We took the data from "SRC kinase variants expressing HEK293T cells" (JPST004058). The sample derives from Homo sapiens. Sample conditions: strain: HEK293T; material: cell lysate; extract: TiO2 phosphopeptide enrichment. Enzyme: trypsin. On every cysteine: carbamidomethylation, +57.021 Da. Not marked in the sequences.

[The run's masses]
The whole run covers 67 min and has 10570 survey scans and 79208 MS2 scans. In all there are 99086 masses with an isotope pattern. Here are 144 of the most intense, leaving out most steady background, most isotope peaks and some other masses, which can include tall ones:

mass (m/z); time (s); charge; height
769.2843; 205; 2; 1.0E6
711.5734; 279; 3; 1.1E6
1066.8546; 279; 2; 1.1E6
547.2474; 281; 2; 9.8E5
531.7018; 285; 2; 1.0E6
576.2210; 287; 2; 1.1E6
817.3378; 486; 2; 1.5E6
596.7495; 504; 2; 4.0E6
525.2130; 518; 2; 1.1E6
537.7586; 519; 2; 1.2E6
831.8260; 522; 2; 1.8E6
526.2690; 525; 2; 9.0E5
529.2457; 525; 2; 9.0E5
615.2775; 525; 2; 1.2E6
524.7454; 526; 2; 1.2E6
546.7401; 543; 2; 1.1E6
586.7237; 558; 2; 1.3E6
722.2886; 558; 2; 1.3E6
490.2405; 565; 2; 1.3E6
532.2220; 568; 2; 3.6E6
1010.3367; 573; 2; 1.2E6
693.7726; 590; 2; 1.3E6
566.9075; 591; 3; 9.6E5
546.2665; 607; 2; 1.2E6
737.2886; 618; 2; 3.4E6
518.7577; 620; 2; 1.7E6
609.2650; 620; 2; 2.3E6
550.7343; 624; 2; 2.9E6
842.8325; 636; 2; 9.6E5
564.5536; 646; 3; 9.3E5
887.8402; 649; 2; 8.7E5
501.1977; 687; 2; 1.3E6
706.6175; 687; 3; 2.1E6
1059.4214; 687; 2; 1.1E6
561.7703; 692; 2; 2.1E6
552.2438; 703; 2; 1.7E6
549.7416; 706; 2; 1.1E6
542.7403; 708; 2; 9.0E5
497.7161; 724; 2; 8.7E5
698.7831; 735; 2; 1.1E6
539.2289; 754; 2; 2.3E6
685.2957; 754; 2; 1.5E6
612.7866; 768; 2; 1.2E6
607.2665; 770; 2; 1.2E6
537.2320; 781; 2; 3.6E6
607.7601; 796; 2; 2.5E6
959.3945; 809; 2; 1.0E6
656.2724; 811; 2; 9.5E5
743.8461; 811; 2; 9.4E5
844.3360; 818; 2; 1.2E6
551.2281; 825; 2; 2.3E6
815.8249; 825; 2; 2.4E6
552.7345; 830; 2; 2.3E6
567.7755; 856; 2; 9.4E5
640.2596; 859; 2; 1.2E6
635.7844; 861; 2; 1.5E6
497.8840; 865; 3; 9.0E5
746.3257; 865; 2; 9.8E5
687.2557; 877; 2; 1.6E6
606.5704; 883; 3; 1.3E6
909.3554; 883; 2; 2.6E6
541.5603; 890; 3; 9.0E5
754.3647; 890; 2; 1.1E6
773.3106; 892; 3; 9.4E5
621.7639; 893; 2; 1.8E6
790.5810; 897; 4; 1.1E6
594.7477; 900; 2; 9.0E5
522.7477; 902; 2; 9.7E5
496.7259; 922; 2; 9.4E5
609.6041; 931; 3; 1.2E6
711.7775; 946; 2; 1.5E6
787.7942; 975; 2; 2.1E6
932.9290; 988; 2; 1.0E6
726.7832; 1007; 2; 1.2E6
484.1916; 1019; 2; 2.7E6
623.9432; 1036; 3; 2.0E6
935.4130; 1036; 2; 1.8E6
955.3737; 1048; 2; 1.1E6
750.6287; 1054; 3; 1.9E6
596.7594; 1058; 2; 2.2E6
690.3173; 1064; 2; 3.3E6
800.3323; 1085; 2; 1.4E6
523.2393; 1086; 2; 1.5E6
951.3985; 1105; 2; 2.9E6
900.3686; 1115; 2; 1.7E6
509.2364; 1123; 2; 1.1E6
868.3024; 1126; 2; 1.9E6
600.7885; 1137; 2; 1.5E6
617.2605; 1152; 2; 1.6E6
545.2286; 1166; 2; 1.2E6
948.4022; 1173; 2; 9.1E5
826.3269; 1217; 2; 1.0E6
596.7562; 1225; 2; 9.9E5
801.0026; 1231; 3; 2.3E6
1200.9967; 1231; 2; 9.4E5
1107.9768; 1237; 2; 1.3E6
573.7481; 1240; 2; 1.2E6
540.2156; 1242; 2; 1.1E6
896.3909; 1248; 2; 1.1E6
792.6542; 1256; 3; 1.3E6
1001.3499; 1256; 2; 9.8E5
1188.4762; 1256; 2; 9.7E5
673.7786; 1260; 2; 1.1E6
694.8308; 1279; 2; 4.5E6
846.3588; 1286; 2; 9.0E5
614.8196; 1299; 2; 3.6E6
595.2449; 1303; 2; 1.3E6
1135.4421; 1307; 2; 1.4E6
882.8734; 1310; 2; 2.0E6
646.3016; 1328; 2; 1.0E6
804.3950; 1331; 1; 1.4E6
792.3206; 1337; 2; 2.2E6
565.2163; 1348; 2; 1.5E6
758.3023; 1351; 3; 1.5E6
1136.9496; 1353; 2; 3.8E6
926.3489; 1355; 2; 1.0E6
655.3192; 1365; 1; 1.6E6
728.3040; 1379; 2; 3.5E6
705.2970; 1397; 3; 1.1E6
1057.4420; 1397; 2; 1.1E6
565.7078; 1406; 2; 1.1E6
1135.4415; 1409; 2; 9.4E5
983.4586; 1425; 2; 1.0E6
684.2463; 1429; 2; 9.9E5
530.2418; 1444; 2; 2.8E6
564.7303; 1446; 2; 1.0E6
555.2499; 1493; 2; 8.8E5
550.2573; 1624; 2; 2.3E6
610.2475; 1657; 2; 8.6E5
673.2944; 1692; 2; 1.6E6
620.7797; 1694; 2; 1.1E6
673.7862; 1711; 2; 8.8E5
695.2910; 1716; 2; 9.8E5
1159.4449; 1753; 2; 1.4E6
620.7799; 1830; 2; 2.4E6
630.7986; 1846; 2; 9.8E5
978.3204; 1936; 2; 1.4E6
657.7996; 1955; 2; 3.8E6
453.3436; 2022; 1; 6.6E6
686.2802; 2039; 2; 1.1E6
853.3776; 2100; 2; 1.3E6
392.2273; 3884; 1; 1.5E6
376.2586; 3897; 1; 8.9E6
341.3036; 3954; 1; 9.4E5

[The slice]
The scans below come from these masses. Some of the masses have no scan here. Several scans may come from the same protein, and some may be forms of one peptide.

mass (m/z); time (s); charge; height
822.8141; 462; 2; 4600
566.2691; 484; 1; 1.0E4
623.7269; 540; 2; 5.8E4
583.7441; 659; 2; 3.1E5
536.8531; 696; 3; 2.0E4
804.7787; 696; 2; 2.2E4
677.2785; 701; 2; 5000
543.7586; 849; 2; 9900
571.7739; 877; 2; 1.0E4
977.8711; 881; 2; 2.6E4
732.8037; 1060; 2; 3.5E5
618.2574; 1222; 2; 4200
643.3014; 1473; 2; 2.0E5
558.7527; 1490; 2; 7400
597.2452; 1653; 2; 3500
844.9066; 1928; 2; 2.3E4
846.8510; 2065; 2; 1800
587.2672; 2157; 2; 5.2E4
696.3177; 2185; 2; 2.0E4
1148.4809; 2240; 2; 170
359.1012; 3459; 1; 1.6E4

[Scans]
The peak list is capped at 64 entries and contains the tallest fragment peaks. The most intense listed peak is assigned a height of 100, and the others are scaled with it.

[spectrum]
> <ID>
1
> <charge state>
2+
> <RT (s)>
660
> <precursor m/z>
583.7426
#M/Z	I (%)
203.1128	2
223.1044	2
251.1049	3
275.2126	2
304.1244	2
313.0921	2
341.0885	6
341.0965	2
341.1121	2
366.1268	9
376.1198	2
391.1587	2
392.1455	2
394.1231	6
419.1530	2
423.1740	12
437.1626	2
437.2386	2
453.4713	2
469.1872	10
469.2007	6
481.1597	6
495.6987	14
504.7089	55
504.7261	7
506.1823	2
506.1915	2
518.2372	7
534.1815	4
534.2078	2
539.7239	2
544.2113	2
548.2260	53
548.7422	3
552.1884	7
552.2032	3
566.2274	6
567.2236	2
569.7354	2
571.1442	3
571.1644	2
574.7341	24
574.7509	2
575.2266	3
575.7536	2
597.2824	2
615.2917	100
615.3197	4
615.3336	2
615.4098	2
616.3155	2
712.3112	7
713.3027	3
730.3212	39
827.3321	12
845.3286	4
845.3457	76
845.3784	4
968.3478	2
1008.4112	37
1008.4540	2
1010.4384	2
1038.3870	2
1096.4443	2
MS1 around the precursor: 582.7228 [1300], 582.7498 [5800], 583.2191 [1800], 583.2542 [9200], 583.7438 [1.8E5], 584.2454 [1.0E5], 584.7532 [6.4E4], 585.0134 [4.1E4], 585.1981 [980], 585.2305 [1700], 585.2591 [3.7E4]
Best candidate: ASYDDPY[+79.9663]KK
Reliability: high
From: RNA-binding protein 14 (RBM14, Q96PK6)
Peak assignments: int(SY) 251.1049 | y2 275.2126 | b3-H2O 304.1244 | int(PY[+79.9663]) 341.0885 | int(YDD) 394.1231 | b4-H2O 419.1530 | y6(2+) 423.1740 | b4 437.1626 | int(PY[+79.9663]K) 469.1872 | int(SYDD) 481.1597 | y7-H2O(2+) 495.6987 | y7(2+) 504.7089 | y3 518.2372 | b5-H2O 534.1815 | y8(2+) 548.2260 | b5 552.1884 | int(DDPY[+79.9663]) 571.1442 | prec-H2O(2+) 574.7341 | prec-NH3(2+) 575.2266 | y4-H2O 597.2824 | y4 615.2917 | y5-H2O 712.3112 | y5-NH3 713.3027 | y5 730.3212 | y6-H2O 827.3321 | y6 845.3457 | y7 1008.4112

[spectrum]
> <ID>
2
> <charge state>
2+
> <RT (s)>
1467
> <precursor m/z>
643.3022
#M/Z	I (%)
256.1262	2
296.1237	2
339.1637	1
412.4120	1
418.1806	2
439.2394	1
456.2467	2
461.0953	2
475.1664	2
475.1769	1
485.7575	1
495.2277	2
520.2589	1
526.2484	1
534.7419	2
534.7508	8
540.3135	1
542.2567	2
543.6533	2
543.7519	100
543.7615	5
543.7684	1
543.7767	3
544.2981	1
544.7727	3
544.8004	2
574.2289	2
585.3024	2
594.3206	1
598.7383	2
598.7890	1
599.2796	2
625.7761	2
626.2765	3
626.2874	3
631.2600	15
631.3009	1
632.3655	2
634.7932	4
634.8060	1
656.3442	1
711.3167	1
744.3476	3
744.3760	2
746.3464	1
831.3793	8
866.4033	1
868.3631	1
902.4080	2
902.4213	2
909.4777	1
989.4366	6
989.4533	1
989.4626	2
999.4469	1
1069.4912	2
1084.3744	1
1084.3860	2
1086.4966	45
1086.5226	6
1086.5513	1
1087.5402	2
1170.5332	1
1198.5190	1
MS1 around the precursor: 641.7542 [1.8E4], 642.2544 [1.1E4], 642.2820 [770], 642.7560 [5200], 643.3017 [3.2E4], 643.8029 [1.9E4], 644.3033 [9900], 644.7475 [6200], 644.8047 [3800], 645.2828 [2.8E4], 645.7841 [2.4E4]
Best candidate: AQPSASLGVGY[+79.9663]R
Reliability: high
From: RNA-binding protein 14 (RBM14, Q96PK6)
Peak assignments: int(PSASL) 456.2467 | y3 475.1664 | y9(2+) 495.2277 | y10-H2O(2+) 534.7508 | b6 542.2567 | y10(2+) 543.7519 | y4 574.2289 | prec-H3PO4(2+) 594.3206 | y11-NH3(2+) 599.2796 | y5 631.2600 | prec-NH3(2+) 634.7932 | y6 744.3476 | y7 831.3793 | y8 902.4080 | y9 989.4533 | y10-NH3 1069.4912 | y10 1086.4966

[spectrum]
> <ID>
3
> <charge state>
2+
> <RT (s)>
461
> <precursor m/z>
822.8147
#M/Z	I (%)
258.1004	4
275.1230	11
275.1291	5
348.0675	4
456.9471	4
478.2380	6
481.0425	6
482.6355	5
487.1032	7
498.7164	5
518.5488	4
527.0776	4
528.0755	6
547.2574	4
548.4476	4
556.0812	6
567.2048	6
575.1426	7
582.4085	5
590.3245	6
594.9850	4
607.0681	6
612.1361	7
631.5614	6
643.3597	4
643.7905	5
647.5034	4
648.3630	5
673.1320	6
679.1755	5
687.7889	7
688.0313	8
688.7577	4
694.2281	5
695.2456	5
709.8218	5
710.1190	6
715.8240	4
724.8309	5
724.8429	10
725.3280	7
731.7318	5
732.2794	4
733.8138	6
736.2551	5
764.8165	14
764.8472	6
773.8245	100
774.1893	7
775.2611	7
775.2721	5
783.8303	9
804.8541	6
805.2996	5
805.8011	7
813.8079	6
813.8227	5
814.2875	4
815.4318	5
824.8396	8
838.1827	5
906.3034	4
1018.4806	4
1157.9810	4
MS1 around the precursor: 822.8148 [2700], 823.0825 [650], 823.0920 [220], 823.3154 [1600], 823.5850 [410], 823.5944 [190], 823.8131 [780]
Best candidate: HHSS[+79.9663]SSQS[+79.9663]GSSIQR
Reliability: very low
Other contenders: HHS[+79.9663]SSSQS[+79.9663]GSSIQR - very low; HHSS[+79.9663]SS[+79.9663]QSGSSIQR - very low; HHS[+79.9663]SSS[+79.9663]QSGSSIQR - very low
The doubt is over which residue is modified.
From: Zinc finger CCCH domain-containing protein 13 (ZC3H13, Q5T200), if the peptide is right
Peak assignments (first sequence): b2 275.1230 | y5 590.3245 | prec-H3PO4(2+) 773.8245 | prec-H2O(2+) 813.8079 | prec-NH3(2+) 814.2875 | y10-H3PO4 1018.4806

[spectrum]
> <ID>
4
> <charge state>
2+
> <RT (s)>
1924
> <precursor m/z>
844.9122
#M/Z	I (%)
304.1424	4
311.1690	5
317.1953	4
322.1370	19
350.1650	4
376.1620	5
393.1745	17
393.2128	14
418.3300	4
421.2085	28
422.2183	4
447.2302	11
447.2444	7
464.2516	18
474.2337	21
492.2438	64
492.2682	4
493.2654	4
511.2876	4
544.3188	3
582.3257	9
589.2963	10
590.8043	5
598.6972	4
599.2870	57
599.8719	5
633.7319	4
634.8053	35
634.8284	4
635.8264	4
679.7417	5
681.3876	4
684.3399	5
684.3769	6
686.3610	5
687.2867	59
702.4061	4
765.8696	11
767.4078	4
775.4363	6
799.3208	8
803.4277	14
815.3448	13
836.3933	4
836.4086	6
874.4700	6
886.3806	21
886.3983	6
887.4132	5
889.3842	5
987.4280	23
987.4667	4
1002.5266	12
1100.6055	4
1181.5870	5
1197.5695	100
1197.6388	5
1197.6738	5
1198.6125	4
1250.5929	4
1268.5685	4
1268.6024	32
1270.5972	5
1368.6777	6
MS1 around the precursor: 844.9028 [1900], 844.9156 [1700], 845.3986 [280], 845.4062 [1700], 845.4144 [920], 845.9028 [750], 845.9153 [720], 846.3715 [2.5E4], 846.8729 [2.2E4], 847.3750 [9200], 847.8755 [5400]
Best candidate: ASYVAPLTAQPATY[+79.9663]R
Reliability: high
From: RNA-binding protein 14 (RBM14, Q96PK6)
Peak assignments: b3 322.1370 | a4 393.2128 | b4 421.2085 | a5 464.2516 | b5-H2O 474.2337 | b5 492.2438 | int(PLTAQ) 511.2876 | b6 589.2963 | y10(2+) 599.2870 | y11(2+) 634.8053 | y12(2+) 684.3399 | b7-H2O 684.3769 | y5 687.2867 | y13(2+) 765.8696 | a8 775.4363 | b8 803.4277 | y6 815.3448 | prec-NH3(2+) 836.3933 | b9 874.4700 | y7 886.3806 | y8 987.4280 | b10 1002.5266 | y10 1197.5695 | y11-H2O 1250.5929 | y11 1268.6024

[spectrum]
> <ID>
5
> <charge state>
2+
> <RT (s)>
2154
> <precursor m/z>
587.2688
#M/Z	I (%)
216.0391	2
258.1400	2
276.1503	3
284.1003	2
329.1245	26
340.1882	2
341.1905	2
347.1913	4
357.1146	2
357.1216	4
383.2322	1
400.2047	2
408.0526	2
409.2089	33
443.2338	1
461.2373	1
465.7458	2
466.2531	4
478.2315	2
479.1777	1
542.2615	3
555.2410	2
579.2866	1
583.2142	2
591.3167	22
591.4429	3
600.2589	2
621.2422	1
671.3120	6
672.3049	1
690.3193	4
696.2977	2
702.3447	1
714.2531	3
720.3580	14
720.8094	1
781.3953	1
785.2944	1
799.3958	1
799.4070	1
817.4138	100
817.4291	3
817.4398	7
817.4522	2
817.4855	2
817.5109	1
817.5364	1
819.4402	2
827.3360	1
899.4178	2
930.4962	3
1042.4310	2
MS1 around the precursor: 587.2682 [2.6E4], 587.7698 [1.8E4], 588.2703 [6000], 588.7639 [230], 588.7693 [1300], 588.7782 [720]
Best candidate: Y[+79.9663]LPELMAEK
Reliability: high
From: KH domain-containing, RNA-binding, signal transduction-associated protein 1 (KHDRBS1, Q07666) (or a close relative)
Peak assignments: a1 216.0391 | y2-H2O 258.1400 | y2 276.1503 | a2 329.1245 | int(LPE) 340.1882 | y3 347.1913 | b2 357.1216 | y7-H2O(2+) 400.2047 | y7(2+) 409.2089 | y8(2+) 465.7458 | y4 478.2315 | int(PELMA) 542.2615 | b4 583.2142 | y5 591.3167 | b5 696.2977 | y6-H2O 702.3447 | y6 720.3580 | y7-H2O 799.4070 | y7 817.4138 | b6 827.3360 | y8 930.4962

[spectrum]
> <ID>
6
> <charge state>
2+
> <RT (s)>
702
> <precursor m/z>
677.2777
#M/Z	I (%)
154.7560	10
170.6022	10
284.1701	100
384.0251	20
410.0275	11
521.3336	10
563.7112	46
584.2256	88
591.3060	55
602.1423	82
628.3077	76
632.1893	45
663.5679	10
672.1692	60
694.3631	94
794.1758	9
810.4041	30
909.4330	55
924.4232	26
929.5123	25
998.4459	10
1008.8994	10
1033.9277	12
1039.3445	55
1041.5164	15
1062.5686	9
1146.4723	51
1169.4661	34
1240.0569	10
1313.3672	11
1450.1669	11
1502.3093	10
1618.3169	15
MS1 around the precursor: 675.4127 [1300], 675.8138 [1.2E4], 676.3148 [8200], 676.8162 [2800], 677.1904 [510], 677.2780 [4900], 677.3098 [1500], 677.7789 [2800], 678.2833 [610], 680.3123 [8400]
Best candidate: SVY[+79.9663]DDQPNAHK
Reliability: medium
Other contenders: S[+79.9663]VYDDQPNAHK - very low
The doubt is over which residue is modified.
From: Exocyst complex component 6 (EXOC6, Q8TAG9)
Peak assignments (first sequence): y2 284.1701 | y9(2+) 584.2256 | y6 694.3631 | y8 924.4232

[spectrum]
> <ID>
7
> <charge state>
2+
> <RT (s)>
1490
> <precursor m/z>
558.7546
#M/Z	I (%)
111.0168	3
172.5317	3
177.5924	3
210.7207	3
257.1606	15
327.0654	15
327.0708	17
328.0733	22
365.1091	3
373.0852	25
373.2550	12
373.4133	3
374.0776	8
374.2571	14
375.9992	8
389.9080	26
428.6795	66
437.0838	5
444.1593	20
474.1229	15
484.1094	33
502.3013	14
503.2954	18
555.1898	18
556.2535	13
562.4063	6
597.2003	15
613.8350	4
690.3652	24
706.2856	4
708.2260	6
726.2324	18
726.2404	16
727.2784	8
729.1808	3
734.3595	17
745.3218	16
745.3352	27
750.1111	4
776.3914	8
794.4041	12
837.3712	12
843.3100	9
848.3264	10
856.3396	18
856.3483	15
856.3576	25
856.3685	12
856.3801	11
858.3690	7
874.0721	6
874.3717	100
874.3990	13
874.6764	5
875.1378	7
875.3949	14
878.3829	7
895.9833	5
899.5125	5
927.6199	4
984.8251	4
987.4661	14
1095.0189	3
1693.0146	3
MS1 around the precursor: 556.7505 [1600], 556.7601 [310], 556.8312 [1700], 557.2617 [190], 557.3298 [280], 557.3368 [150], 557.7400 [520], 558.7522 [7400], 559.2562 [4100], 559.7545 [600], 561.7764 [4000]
Best candidate: EIEY[+79.9663]EVVR
Reliability: high
From: Carbamoyl-phosphate synthase [ammonia], mitochondrial (CPS1, P31327) (or a close relative)
Peak assignments: y2-NH3 257.1606 | y3 373.2550 | y6-H2O(2+) 428.6795 | y4 502.3013 | b4-H2O 597.2003 | b5-H2O 726.2404 | y5 745.3218 | b6 843.3100 | y6-H2O 856.3576 | y6 874.3717 | y7 987.4661

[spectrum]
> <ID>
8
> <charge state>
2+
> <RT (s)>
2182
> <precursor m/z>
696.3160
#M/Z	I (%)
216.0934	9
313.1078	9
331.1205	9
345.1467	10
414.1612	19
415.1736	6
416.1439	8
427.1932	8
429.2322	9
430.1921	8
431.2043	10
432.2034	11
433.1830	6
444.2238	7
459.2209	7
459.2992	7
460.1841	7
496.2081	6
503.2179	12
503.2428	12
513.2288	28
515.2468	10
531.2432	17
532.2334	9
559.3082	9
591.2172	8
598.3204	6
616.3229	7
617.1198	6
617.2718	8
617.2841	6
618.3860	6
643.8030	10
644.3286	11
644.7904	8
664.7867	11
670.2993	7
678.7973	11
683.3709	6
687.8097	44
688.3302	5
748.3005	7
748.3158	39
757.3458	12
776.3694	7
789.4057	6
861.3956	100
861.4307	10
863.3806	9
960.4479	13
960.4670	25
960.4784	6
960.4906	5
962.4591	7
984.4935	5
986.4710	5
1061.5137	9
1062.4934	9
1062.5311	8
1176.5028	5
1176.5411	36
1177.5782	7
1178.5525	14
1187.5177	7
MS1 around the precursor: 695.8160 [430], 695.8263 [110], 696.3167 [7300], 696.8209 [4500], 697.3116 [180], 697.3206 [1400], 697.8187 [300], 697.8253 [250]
Best candidate: SQDTVLMNLY[+79.9663]K
Reliability: high
From: Pre-rRNA-processing protein TSR1 homolog (TSR1, Q2NL82)
Peak assignments: b4-H2O 414.1612 | y6(2+) 431.2043 | b5-H2O 513.2288 | b5 531.2432 | y4 617.2718 | y10-H2O(2+) 643.8030 | b6 644.3286 | prec-NH3(2+) 687.8097 | y5 748.3158 | y6 861.3956 | y7 960.4670 | b9-H2O 984.4935 | y8 1061.5137 | y9 1176.5411

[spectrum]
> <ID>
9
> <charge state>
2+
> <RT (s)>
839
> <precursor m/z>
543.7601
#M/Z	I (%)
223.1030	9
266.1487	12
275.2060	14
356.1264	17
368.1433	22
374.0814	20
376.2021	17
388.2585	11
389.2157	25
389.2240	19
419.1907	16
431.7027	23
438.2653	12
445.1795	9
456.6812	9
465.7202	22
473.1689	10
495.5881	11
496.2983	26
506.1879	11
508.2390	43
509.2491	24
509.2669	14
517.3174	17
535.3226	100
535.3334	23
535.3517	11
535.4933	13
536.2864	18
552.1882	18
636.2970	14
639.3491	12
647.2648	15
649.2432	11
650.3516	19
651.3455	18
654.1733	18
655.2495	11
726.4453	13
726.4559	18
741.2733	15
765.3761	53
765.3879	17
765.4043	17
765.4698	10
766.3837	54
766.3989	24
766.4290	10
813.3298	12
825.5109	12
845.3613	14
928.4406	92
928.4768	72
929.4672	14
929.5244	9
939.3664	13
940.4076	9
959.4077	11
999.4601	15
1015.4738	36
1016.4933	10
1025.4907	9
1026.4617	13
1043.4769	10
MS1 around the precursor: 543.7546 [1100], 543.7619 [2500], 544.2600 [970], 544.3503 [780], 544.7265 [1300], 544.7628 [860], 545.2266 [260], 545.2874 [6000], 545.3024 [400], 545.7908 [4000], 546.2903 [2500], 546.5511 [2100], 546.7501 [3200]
Against scan 1, this peptide measures about 79.97 Da lighter. The peaks in common include that scan's b5 and y2. Shifted by that mass: that scan's y3 to 438.2653, y4 to 535.3226, y5 to 650.3516, y6 to 765.3761, y7 to 928.4406.
Best candidate: ASYDDPYKK
Reliability: high
From: RNA-binding protein 14 (RBM14, Q96PK6)
Peak assignments: y2 275.2060 | int(PYK) 389.2157 | y3 438.2653 | y8(2+) 508.2390 | y4 535.3226 | b5 552.1882 | b6 649.2432 | y5 650.3516 | y6 765.3761 | y7 928.4406 | b8 940.4076 | y8 1015.4738

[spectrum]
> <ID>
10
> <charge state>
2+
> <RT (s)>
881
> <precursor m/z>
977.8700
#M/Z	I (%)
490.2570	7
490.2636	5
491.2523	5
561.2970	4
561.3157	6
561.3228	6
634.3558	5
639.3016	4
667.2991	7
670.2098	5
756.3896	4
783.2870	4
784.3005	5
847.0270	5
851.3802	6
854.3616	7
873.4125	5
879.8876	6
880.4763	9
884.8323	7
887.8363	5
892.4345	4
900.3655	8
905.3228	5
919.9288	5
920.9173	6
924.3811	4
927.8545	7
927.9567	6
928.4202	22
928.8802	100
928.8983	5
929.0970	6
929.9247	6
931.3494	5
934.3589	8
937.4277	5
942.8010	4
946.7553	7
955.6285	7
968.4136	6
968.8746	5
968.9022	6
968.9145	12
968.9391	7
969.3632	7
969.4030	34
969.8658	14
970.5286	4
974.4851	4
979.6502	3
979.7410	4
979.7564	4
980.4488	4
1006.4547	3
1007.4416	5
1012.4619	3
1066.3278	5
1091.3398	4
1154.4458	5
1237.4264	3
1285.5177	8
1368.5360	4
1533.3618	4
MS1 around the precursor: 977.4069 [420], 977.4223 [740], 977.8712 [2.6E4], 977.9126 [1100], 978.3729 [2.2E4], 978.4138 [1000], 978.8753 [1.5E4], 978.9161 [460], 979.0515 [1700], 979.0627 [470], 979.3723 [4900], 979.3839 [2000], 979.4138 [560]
Best candidate: S[+79.9663]KGDSDIS[+79.9663]DEEAAQQSK
Reliability: low
Other contenders: SKGDS[+79.9663]DIS[+79.9663]DEEAAQQSK - very low
The doubt is over which residue is modified.
From: Zinc finger CCCH domain-containing protein 13 (ZC3H13, Q5T200)
Peak assignments (first sequence): y4 490.2636 | y5 561.2970 | b6 670.2098 | b7 783.2870 | prec-H3PO4(2+) 928.8802 | prec-H2O(2+) 968.8746 | prec-NH3(2+) 969.3632 | prec-NH3(2+) iso1 969.8658 | y10-H2O 1154.4458 | y11 1285.5177

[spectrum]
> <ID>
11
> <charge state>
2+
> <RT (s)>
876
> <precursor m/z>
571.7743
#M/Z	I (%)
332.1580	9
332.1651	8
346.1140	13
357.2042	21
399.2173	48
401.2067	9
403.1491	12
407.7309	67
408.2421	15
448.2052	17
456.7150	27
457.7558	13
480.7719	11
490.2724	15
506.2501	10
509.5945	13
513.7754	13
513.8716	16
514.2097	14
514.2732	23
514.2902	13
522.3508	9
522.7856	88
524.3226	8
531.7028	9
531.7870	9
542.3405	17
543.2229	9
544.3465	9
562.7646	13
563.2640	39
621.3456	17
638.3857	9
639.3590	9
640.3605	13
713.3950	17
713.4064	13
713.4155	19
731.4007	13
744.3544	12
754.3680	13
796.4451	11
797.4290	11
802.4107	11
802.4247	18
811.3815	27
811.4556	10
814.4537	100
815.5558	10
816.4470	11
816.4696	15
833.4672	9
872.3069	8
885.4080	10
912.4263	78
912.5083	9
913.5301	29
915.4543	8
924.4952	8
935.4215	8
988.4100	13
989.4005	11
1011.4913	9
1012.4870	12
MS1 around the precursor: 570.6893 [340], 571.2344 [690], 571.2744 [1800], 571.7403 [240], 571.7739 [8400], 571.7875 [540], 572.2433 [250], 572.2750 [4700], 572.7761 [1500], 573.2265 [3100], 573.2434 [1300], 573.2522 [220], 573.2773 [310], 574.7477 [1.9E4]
Best candidate: MVTGNGS[+79.9663]LKR
Reliability: high
From: DNA mismatch repair protein Msh6 (MSH6, P52701)
Peak assignments: b3 332.1651 | y7-H3PO4(2+) 357.2042 | y8-H3PO4(2+) 407.7309 | y8-NH3(2+) 448.2052 | y8(2+) 456.7150 | y9(2+) 506.2501 | prec-H3PO4(2+) 522.7856 | y5-H3PO4 542.3405 | b6-NH3 543.2229 | prec-H2O(2+) 562.7646 | prec-NH3(2+) 563.2640 | y7-H3PO4 713.4064 | y6 754.3680 | y7 811.3815 | y8-H3PO4 814.4537 | y8 912.4263 | y9-H3PO4 913.5301 | y9 1011.4913

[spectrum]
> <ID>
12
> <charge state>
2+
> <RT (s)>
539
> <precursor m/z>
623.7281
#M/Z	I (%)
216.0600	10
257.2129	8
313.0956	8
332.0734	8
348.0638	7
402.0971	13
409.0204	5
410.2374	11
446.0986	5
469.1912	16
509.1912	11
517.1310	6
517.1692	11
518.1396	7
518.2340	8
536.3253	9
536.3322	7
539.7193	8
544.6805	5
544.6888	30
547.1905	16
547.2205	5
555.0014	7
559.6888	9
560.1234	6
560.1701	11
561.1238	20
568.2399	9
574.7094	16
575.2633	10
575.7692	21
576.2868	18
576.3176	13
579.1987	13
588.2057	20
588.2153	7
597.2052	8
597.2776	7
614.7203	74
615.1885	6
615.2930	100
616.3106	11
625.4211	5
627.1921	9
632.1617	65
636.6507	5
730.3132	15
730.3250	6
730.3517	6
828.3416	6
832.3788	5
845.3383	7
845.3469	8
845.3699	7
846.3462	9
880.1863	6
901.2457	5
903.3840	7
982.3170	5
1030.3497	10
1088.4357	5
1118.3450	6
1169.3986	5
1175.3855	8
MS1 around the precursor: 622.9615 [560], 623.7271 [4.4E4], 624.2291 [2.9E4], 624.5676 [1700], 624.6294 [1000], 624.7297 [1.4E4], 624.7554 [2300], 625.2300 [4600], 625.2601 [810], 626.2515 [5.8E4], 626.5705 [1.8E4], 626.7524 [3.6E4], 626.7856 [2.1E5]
Compared with scan 1, this peptide measures about 79.97 Da heavier. Recurring here: scan 1's y3, y4, y5 and y6. Shifted by that mass, divided by the ion's charge: scan 1's b4 to 517.1310, b5 to 632.1617, y7(2+) to 544.6888, y8(2+) to 588.2057.
Best candidate: ASY[+79.9663]DDPY[+79.9663]KK
Reliability: high
From: RNA-binding protein 14 (RBM14, Q96PK6)
Peak assignments: b4 517.1310 | y3 518.2340 | y7(2+) 544.6888 | int(SY[+79.9663]DD) 561.1238 | y8-H2O(2+) 579.1987 | y8(2+) 588.2057 | y4-H2O 597.2776 | prec-H2O(2+) 614.7203 | y4 615.2930 | b5 632.1617 | y5 730.3132 | y6 845.3469 | y8 1175.3855

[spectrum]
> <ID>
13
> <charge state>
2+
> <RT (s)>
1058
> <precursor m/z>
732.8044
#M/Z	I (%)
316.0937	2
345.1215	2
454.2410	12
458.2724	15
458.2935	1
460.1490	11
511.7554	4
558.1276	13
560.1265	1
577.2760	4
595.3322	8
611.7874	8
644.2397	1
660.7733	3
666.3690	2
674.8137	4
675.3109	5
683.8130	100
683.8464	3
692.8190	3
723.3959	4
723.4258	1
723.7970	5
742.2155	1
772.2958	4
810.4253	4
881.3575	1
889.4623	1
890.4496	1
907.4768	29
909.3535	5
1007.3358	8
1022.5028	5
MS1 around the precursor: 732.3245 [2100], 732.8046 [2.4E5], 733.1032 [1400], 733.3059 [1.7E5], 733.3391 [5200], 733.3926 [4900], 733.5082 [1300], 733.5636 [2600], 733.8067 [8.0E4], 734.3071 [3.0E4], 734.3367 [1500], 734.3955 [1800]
Best candidate: SGS[+79.9663]MDPSGAHPSVR
Reliability: high
From: KH domain-containing, RNA-binding, signal transduction-associated protein 1 (KHDRBS1, Q07666)
Peak assignments: b4-H3PO4 345.1215 | y9(2+) 454.2410 | y4 458.2724 | b5-H3PO4 460.1490 | y10(2+) 511.7554 | b5 558.1276 | y11(2+) 577.2760 | y5 595.3322 | y12-H3PO4(2+) 611.7874 | b7-H3PO4 644.2397 | y12(2+) 660.7733 | y6 666.3690 | prec-H3PO4(2+) 683.8130 | y7 723.3959 | prec-H2O(2+) 723.7970 | b7 742.2155 | b9-H3PO4 772.2958 | y8 810.4253 | y9-H2O 889.4623 | y9-NH3 890.4496 | y9 907.4768 | b10-H3PO4 909.3535 | b10 1007.3358 | y10 1022.5028

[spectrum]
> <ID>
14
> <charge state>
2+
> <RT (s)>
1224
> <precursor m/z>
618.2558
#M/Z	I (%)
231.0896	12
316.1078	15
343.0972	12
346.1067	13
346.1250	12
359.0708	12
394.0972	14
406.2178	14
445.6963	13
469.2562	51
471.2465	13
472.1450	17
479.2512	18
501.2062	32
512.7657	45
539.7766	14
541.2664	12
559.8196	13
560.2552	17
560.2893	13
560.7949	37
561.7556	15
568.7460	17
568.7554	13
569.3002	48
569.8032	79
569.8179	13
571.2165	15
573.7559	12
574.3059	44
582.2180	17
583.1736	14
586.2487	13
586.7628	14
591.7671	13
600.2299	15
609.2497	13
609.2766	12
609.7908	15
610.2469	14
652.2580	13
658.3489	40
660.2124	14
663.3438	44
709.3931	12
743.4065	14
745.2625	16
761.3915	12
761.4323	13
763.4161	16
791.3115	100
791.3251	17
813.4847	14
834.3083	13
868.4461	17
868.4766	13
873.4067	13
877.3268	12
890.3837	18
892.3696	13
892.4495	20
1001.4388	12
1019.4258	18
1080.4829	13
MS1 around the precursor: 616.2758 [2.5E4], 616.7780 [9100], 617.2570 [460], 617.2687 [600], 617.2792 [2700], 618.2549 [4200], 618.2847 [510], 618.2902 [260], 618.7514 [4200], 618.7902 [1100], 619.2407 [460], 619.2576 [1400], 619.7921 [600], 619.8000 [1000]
Best candidate: SEEVY[+79.9663]CLQK
Reliability: fairly high
From: Coiled-coil domain-containing protein 18 (CCDC18, Q5T9S5)
Peak assignments: b3 346.1250 | y6(2+) 445.6963 | y7-H2O(2+) 501.2062 | prec-H2O(2+) 609.2497 | y5 791.3115 | y6 890.3837 | y7 1019.4258

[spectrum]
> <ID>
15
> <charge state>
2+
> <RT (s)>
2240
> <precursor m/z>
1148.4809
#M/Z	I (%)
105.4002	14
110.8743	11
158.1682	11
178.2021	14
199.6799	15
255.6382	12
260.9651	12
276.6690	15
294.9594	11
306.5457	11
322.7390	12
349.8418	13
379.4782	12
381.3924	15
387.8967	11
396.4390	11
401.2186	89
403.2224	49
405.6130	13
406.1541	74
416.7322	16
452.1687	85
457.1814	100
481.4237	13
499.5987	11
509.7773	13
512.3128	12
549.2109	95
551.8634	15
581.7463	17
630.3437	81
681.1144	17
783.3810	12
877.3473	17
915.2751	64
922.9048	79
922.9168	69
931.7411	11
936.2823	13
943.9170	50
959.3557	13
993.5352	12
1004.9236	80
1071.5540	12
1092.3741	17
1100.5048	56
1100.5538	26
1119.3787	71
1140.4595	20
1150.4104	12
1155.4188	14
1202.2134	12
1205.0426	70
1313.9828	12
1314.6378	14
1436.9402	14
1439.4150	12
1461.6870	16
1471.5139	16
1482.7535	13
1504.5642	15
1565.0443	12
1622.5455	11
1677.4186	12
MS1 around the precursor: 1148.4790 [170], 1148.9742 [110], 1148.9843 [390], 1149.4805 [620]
Best candidate: GCAYPAPY[+79.9663]LDEYGETDPGLK
Reliability: low
Other contenders: GCAYPAPYLDEY[+79.9663]GETDPGLK - very low
The doubt is over which residue is modified.
From: E3 ubiquitin-protein ligase UBR1 (UBR1, Q8IWV7), if the peptide is right
Peak assignments (first sequence): b4 452.1687 | b5 549.2109 | y6 630.3437 | y16(2+) 922.9048

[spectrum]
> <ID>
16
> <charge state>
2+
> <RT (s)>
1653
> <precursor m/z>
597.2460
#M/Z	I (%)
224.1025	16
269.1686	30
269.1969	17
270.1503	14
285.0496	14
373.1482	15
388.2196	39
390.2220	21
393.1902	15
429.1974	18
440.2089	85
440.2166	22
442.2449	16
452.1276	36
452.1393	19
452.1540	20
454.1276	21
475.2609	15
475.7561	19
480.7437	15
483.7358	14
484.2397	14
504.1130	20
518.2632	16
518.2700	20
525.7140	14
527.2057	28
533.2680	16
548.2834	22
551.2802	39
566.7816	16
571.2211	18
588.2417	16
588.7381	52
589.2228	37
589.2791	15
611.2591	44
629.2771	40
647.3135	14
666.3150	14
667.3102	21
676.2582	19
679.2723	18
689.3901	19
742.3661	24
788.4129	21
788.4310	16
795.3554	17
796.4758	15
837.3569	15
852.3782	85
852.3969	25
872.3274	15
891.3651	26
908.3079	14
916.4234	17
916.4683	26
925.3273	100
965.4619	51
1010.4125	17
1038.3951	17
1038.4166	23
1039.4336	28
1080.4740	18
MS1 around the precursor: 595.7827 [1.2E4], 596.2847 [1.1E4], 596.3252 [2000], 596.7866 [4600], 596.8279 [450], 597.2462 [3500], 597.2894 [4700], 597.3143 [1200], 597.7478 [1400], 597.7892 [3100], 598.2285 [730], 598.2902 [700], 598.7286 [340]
Best candidate: Y[+79.9663]AHLNMDLH
Reliability: high
From: KH domain-containing, RNA-binding, signal transduction-associated protein 1 (KHDRBS1, Q07666)
Peak assignments: y7(2+) 440.2089 | b3 452.1276 | prec-H2O(2+) 588.2417 | prec-NH3(2+) 588.7381 | y5-H2O 611.2591 | y5 629.2771 | b5 679.2723 | y6 742.3661 | b7-NH3 908.3079 | b7 925.3273 | b8 1038.4166

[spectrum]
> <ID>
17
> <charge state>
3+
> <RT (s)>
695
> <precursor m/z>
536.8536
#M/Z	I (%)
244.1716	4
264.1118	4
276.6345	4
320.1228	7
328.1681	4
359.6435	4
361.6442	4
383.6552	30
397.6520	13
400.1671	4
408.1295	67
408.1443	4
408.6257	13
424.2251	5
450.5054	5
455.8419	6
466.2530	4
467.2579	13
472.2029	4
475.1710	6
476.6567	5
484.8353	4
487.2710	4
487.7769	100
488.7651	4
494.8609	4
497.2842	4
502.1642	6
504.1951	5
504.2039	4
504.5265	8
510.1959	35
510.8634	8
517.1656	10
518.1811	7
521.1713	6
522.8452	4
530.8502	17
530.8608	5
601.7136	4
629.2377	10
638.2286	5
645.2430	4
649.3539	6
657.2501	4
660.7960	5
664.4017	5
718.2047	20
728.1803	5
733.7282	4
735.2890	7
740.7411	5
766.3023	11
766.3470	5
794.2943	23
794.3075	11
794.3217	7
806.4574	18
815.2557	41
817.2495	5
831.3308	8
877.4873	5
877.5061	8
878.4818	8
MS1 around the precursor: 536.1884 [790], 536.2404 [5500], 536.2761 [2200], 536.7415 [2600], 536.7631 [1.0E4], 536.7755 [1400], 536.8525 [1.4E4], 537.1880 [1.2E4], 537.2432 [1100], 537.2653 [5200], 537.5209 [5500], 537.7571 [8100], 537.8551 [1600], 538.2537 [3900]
Best candidate: GAY[+79.9663]REHPY[+79.9663]GRY[+79.9663]
Reliability: high
From: KH domain-containing, RNA-binding, signal transduction-associated protein 1 (KHDRBS1, Q07666)
Peak assignments: b5-H2O(2+) 320.1228 | b6(2+) 397.6520 | y5(2+) 408.1295 | y3 475.1710 | y6(2+) 476.6567 | prec-H3PO4(3+) 504.1951 | prec-H3PO4(3+) iso1 504.5265 | b4-H2O 510.1959 | prec-H2O(3+) 530.8502 | b5 657.2501 | y4 718.2047 | y9(2+) 740.7411 | a6 766.3023 | b6 794.2943 | y5 815.2557

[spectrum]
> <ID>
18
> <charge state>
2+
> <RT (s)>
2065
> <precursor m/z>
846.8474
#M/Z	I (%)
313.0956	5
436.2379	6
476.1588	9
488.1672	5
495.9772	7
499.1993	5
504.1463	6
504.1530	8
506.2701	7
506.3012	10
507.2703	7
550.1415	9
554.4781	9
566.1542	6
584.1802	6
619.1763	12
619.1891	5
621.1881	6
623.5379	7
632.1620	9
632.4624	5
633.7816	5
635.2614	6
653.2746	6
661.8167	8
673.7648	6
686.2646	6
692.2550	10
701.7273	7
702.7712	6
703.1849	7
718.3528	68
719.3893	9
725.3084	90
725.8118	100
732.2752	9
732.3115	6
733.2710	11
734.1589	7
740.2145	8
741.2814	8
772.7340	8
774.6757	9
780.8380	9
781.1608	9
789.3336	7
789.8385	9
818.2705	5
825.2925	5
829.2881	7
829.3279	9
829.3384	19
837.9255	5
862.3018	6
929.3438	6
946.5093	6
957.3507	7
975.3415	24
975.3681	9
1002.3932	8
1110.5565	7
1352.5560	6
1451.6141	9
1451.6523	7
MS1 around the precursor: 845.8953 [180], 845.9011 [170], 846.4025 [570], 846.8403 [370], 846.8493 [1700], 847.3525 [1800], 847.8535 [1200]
Best candidate: DQPY[+79.9663]YDIPDAPYR
Reliability: fairly high
Other contenders: DQPYY[+79.9663]DIPDAPYR - very low
The doubt is over which residue is modified.
From: Phosphatidylinositol 4-kinase alpha (PI4KA, P42356)
Peak assignments (first sequence): int(PY[+79.9663]Y) 504.1530 | y4 506.2701 | b4-H2O 566.1542 | b4 584.1802 | int(PY[+79.9663]YD) 619.1763 | y6 718.3528 | y11(2+) 725.3084 | y11(2+) iso1 725.8118 | y12-NH3(2+) 780.8380 | y12(2+) 789.3336 | y12(2+) iso1 789.8385 | b7-H2O 957.3507 | b7 975.3415 | y10 1352.5560

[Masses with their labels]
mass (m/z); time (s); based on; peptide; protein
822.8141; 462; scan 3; HHSS[+79.9663]SSQS[+79.9663]GSSIQR (only a guess); ZC3H13, if the peptide is right
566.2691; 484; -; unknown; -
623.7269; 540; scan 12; ASY[+79.9663]DDPY[+79.9663]KK; RBM14
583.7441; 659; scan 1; ASYDDPY[+79.9663]KK; RBM14
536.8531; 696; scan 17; GAY[+79.9663]REHPY[+79.9663]GRY[+79.9663]; KHDRBS1
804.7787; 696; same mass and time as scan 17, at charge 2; GAY[+79.9663]REHPY[+79.9663]GRY[+79.9663]; KHDRBS1
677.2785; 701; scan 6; SVY[+79.9663]DDQPNAHK (site uncertain); EXOC6
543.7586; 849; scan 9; ASYDDPYKK; RBM14
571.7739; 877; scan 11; MVTGNGS[+79.9663]LKR; MSH6
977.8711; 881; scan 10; S[+79.9663]KGDSDIS[+79.9663]DEEAAQQSK (site uncertain); ZC3H13
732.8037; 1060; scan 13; SGS[+79.9663]MDPSGAHPSVR; KHDRBS1
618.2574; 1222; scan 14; SEEVY[+79.9663]CLQK; CCDC18
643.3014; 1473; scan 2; AQPSASLGVGY[+79.9663]R; RBM14
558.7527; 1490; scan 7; EIEY[+79.9663]EVVR; CPS1 (or a close relative)
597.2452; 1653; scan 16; Y[+79.9663]AHLNMDLH; KHDRBS1
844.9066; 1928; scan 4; ASYVAPLTAQPATY[+79.9663]R; RBM14
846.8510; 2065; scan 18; DQPY[+79.9663]YDIPDAPYR (site uncertain); PI4KA
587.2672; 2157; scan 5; Y[+79.9663]LPELMAEK; KHDRBS1 (or a close relative)
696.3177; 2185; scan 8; SQDTVLMNLY[+79.9663]K; TSR1
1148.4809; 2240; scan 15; GCAYPAPY[+79.9663]LDEYGETDPGLK (only a guess); UBR1, if the peptide is right
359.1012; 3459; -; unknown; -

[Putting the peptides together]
- Scans 1, 2, 4, 9 and 12: 3 peptides of RNA-binding protein 14 (RBM14, Q96PK6). These scans cover residues 224-238, 251-262 and 586-594 of its 669 residues.
- Scans 5, 13, 16 and 17: 4 peptides of KH domain-containing, RNA-binding, signal transduction-associated protein 1 (KHDRBS1, Q07666). These scans cover residues 18-31, 103-111, 220-228 and 433-443 of its 443 residues. 1 of the peptides could also come from a close relative.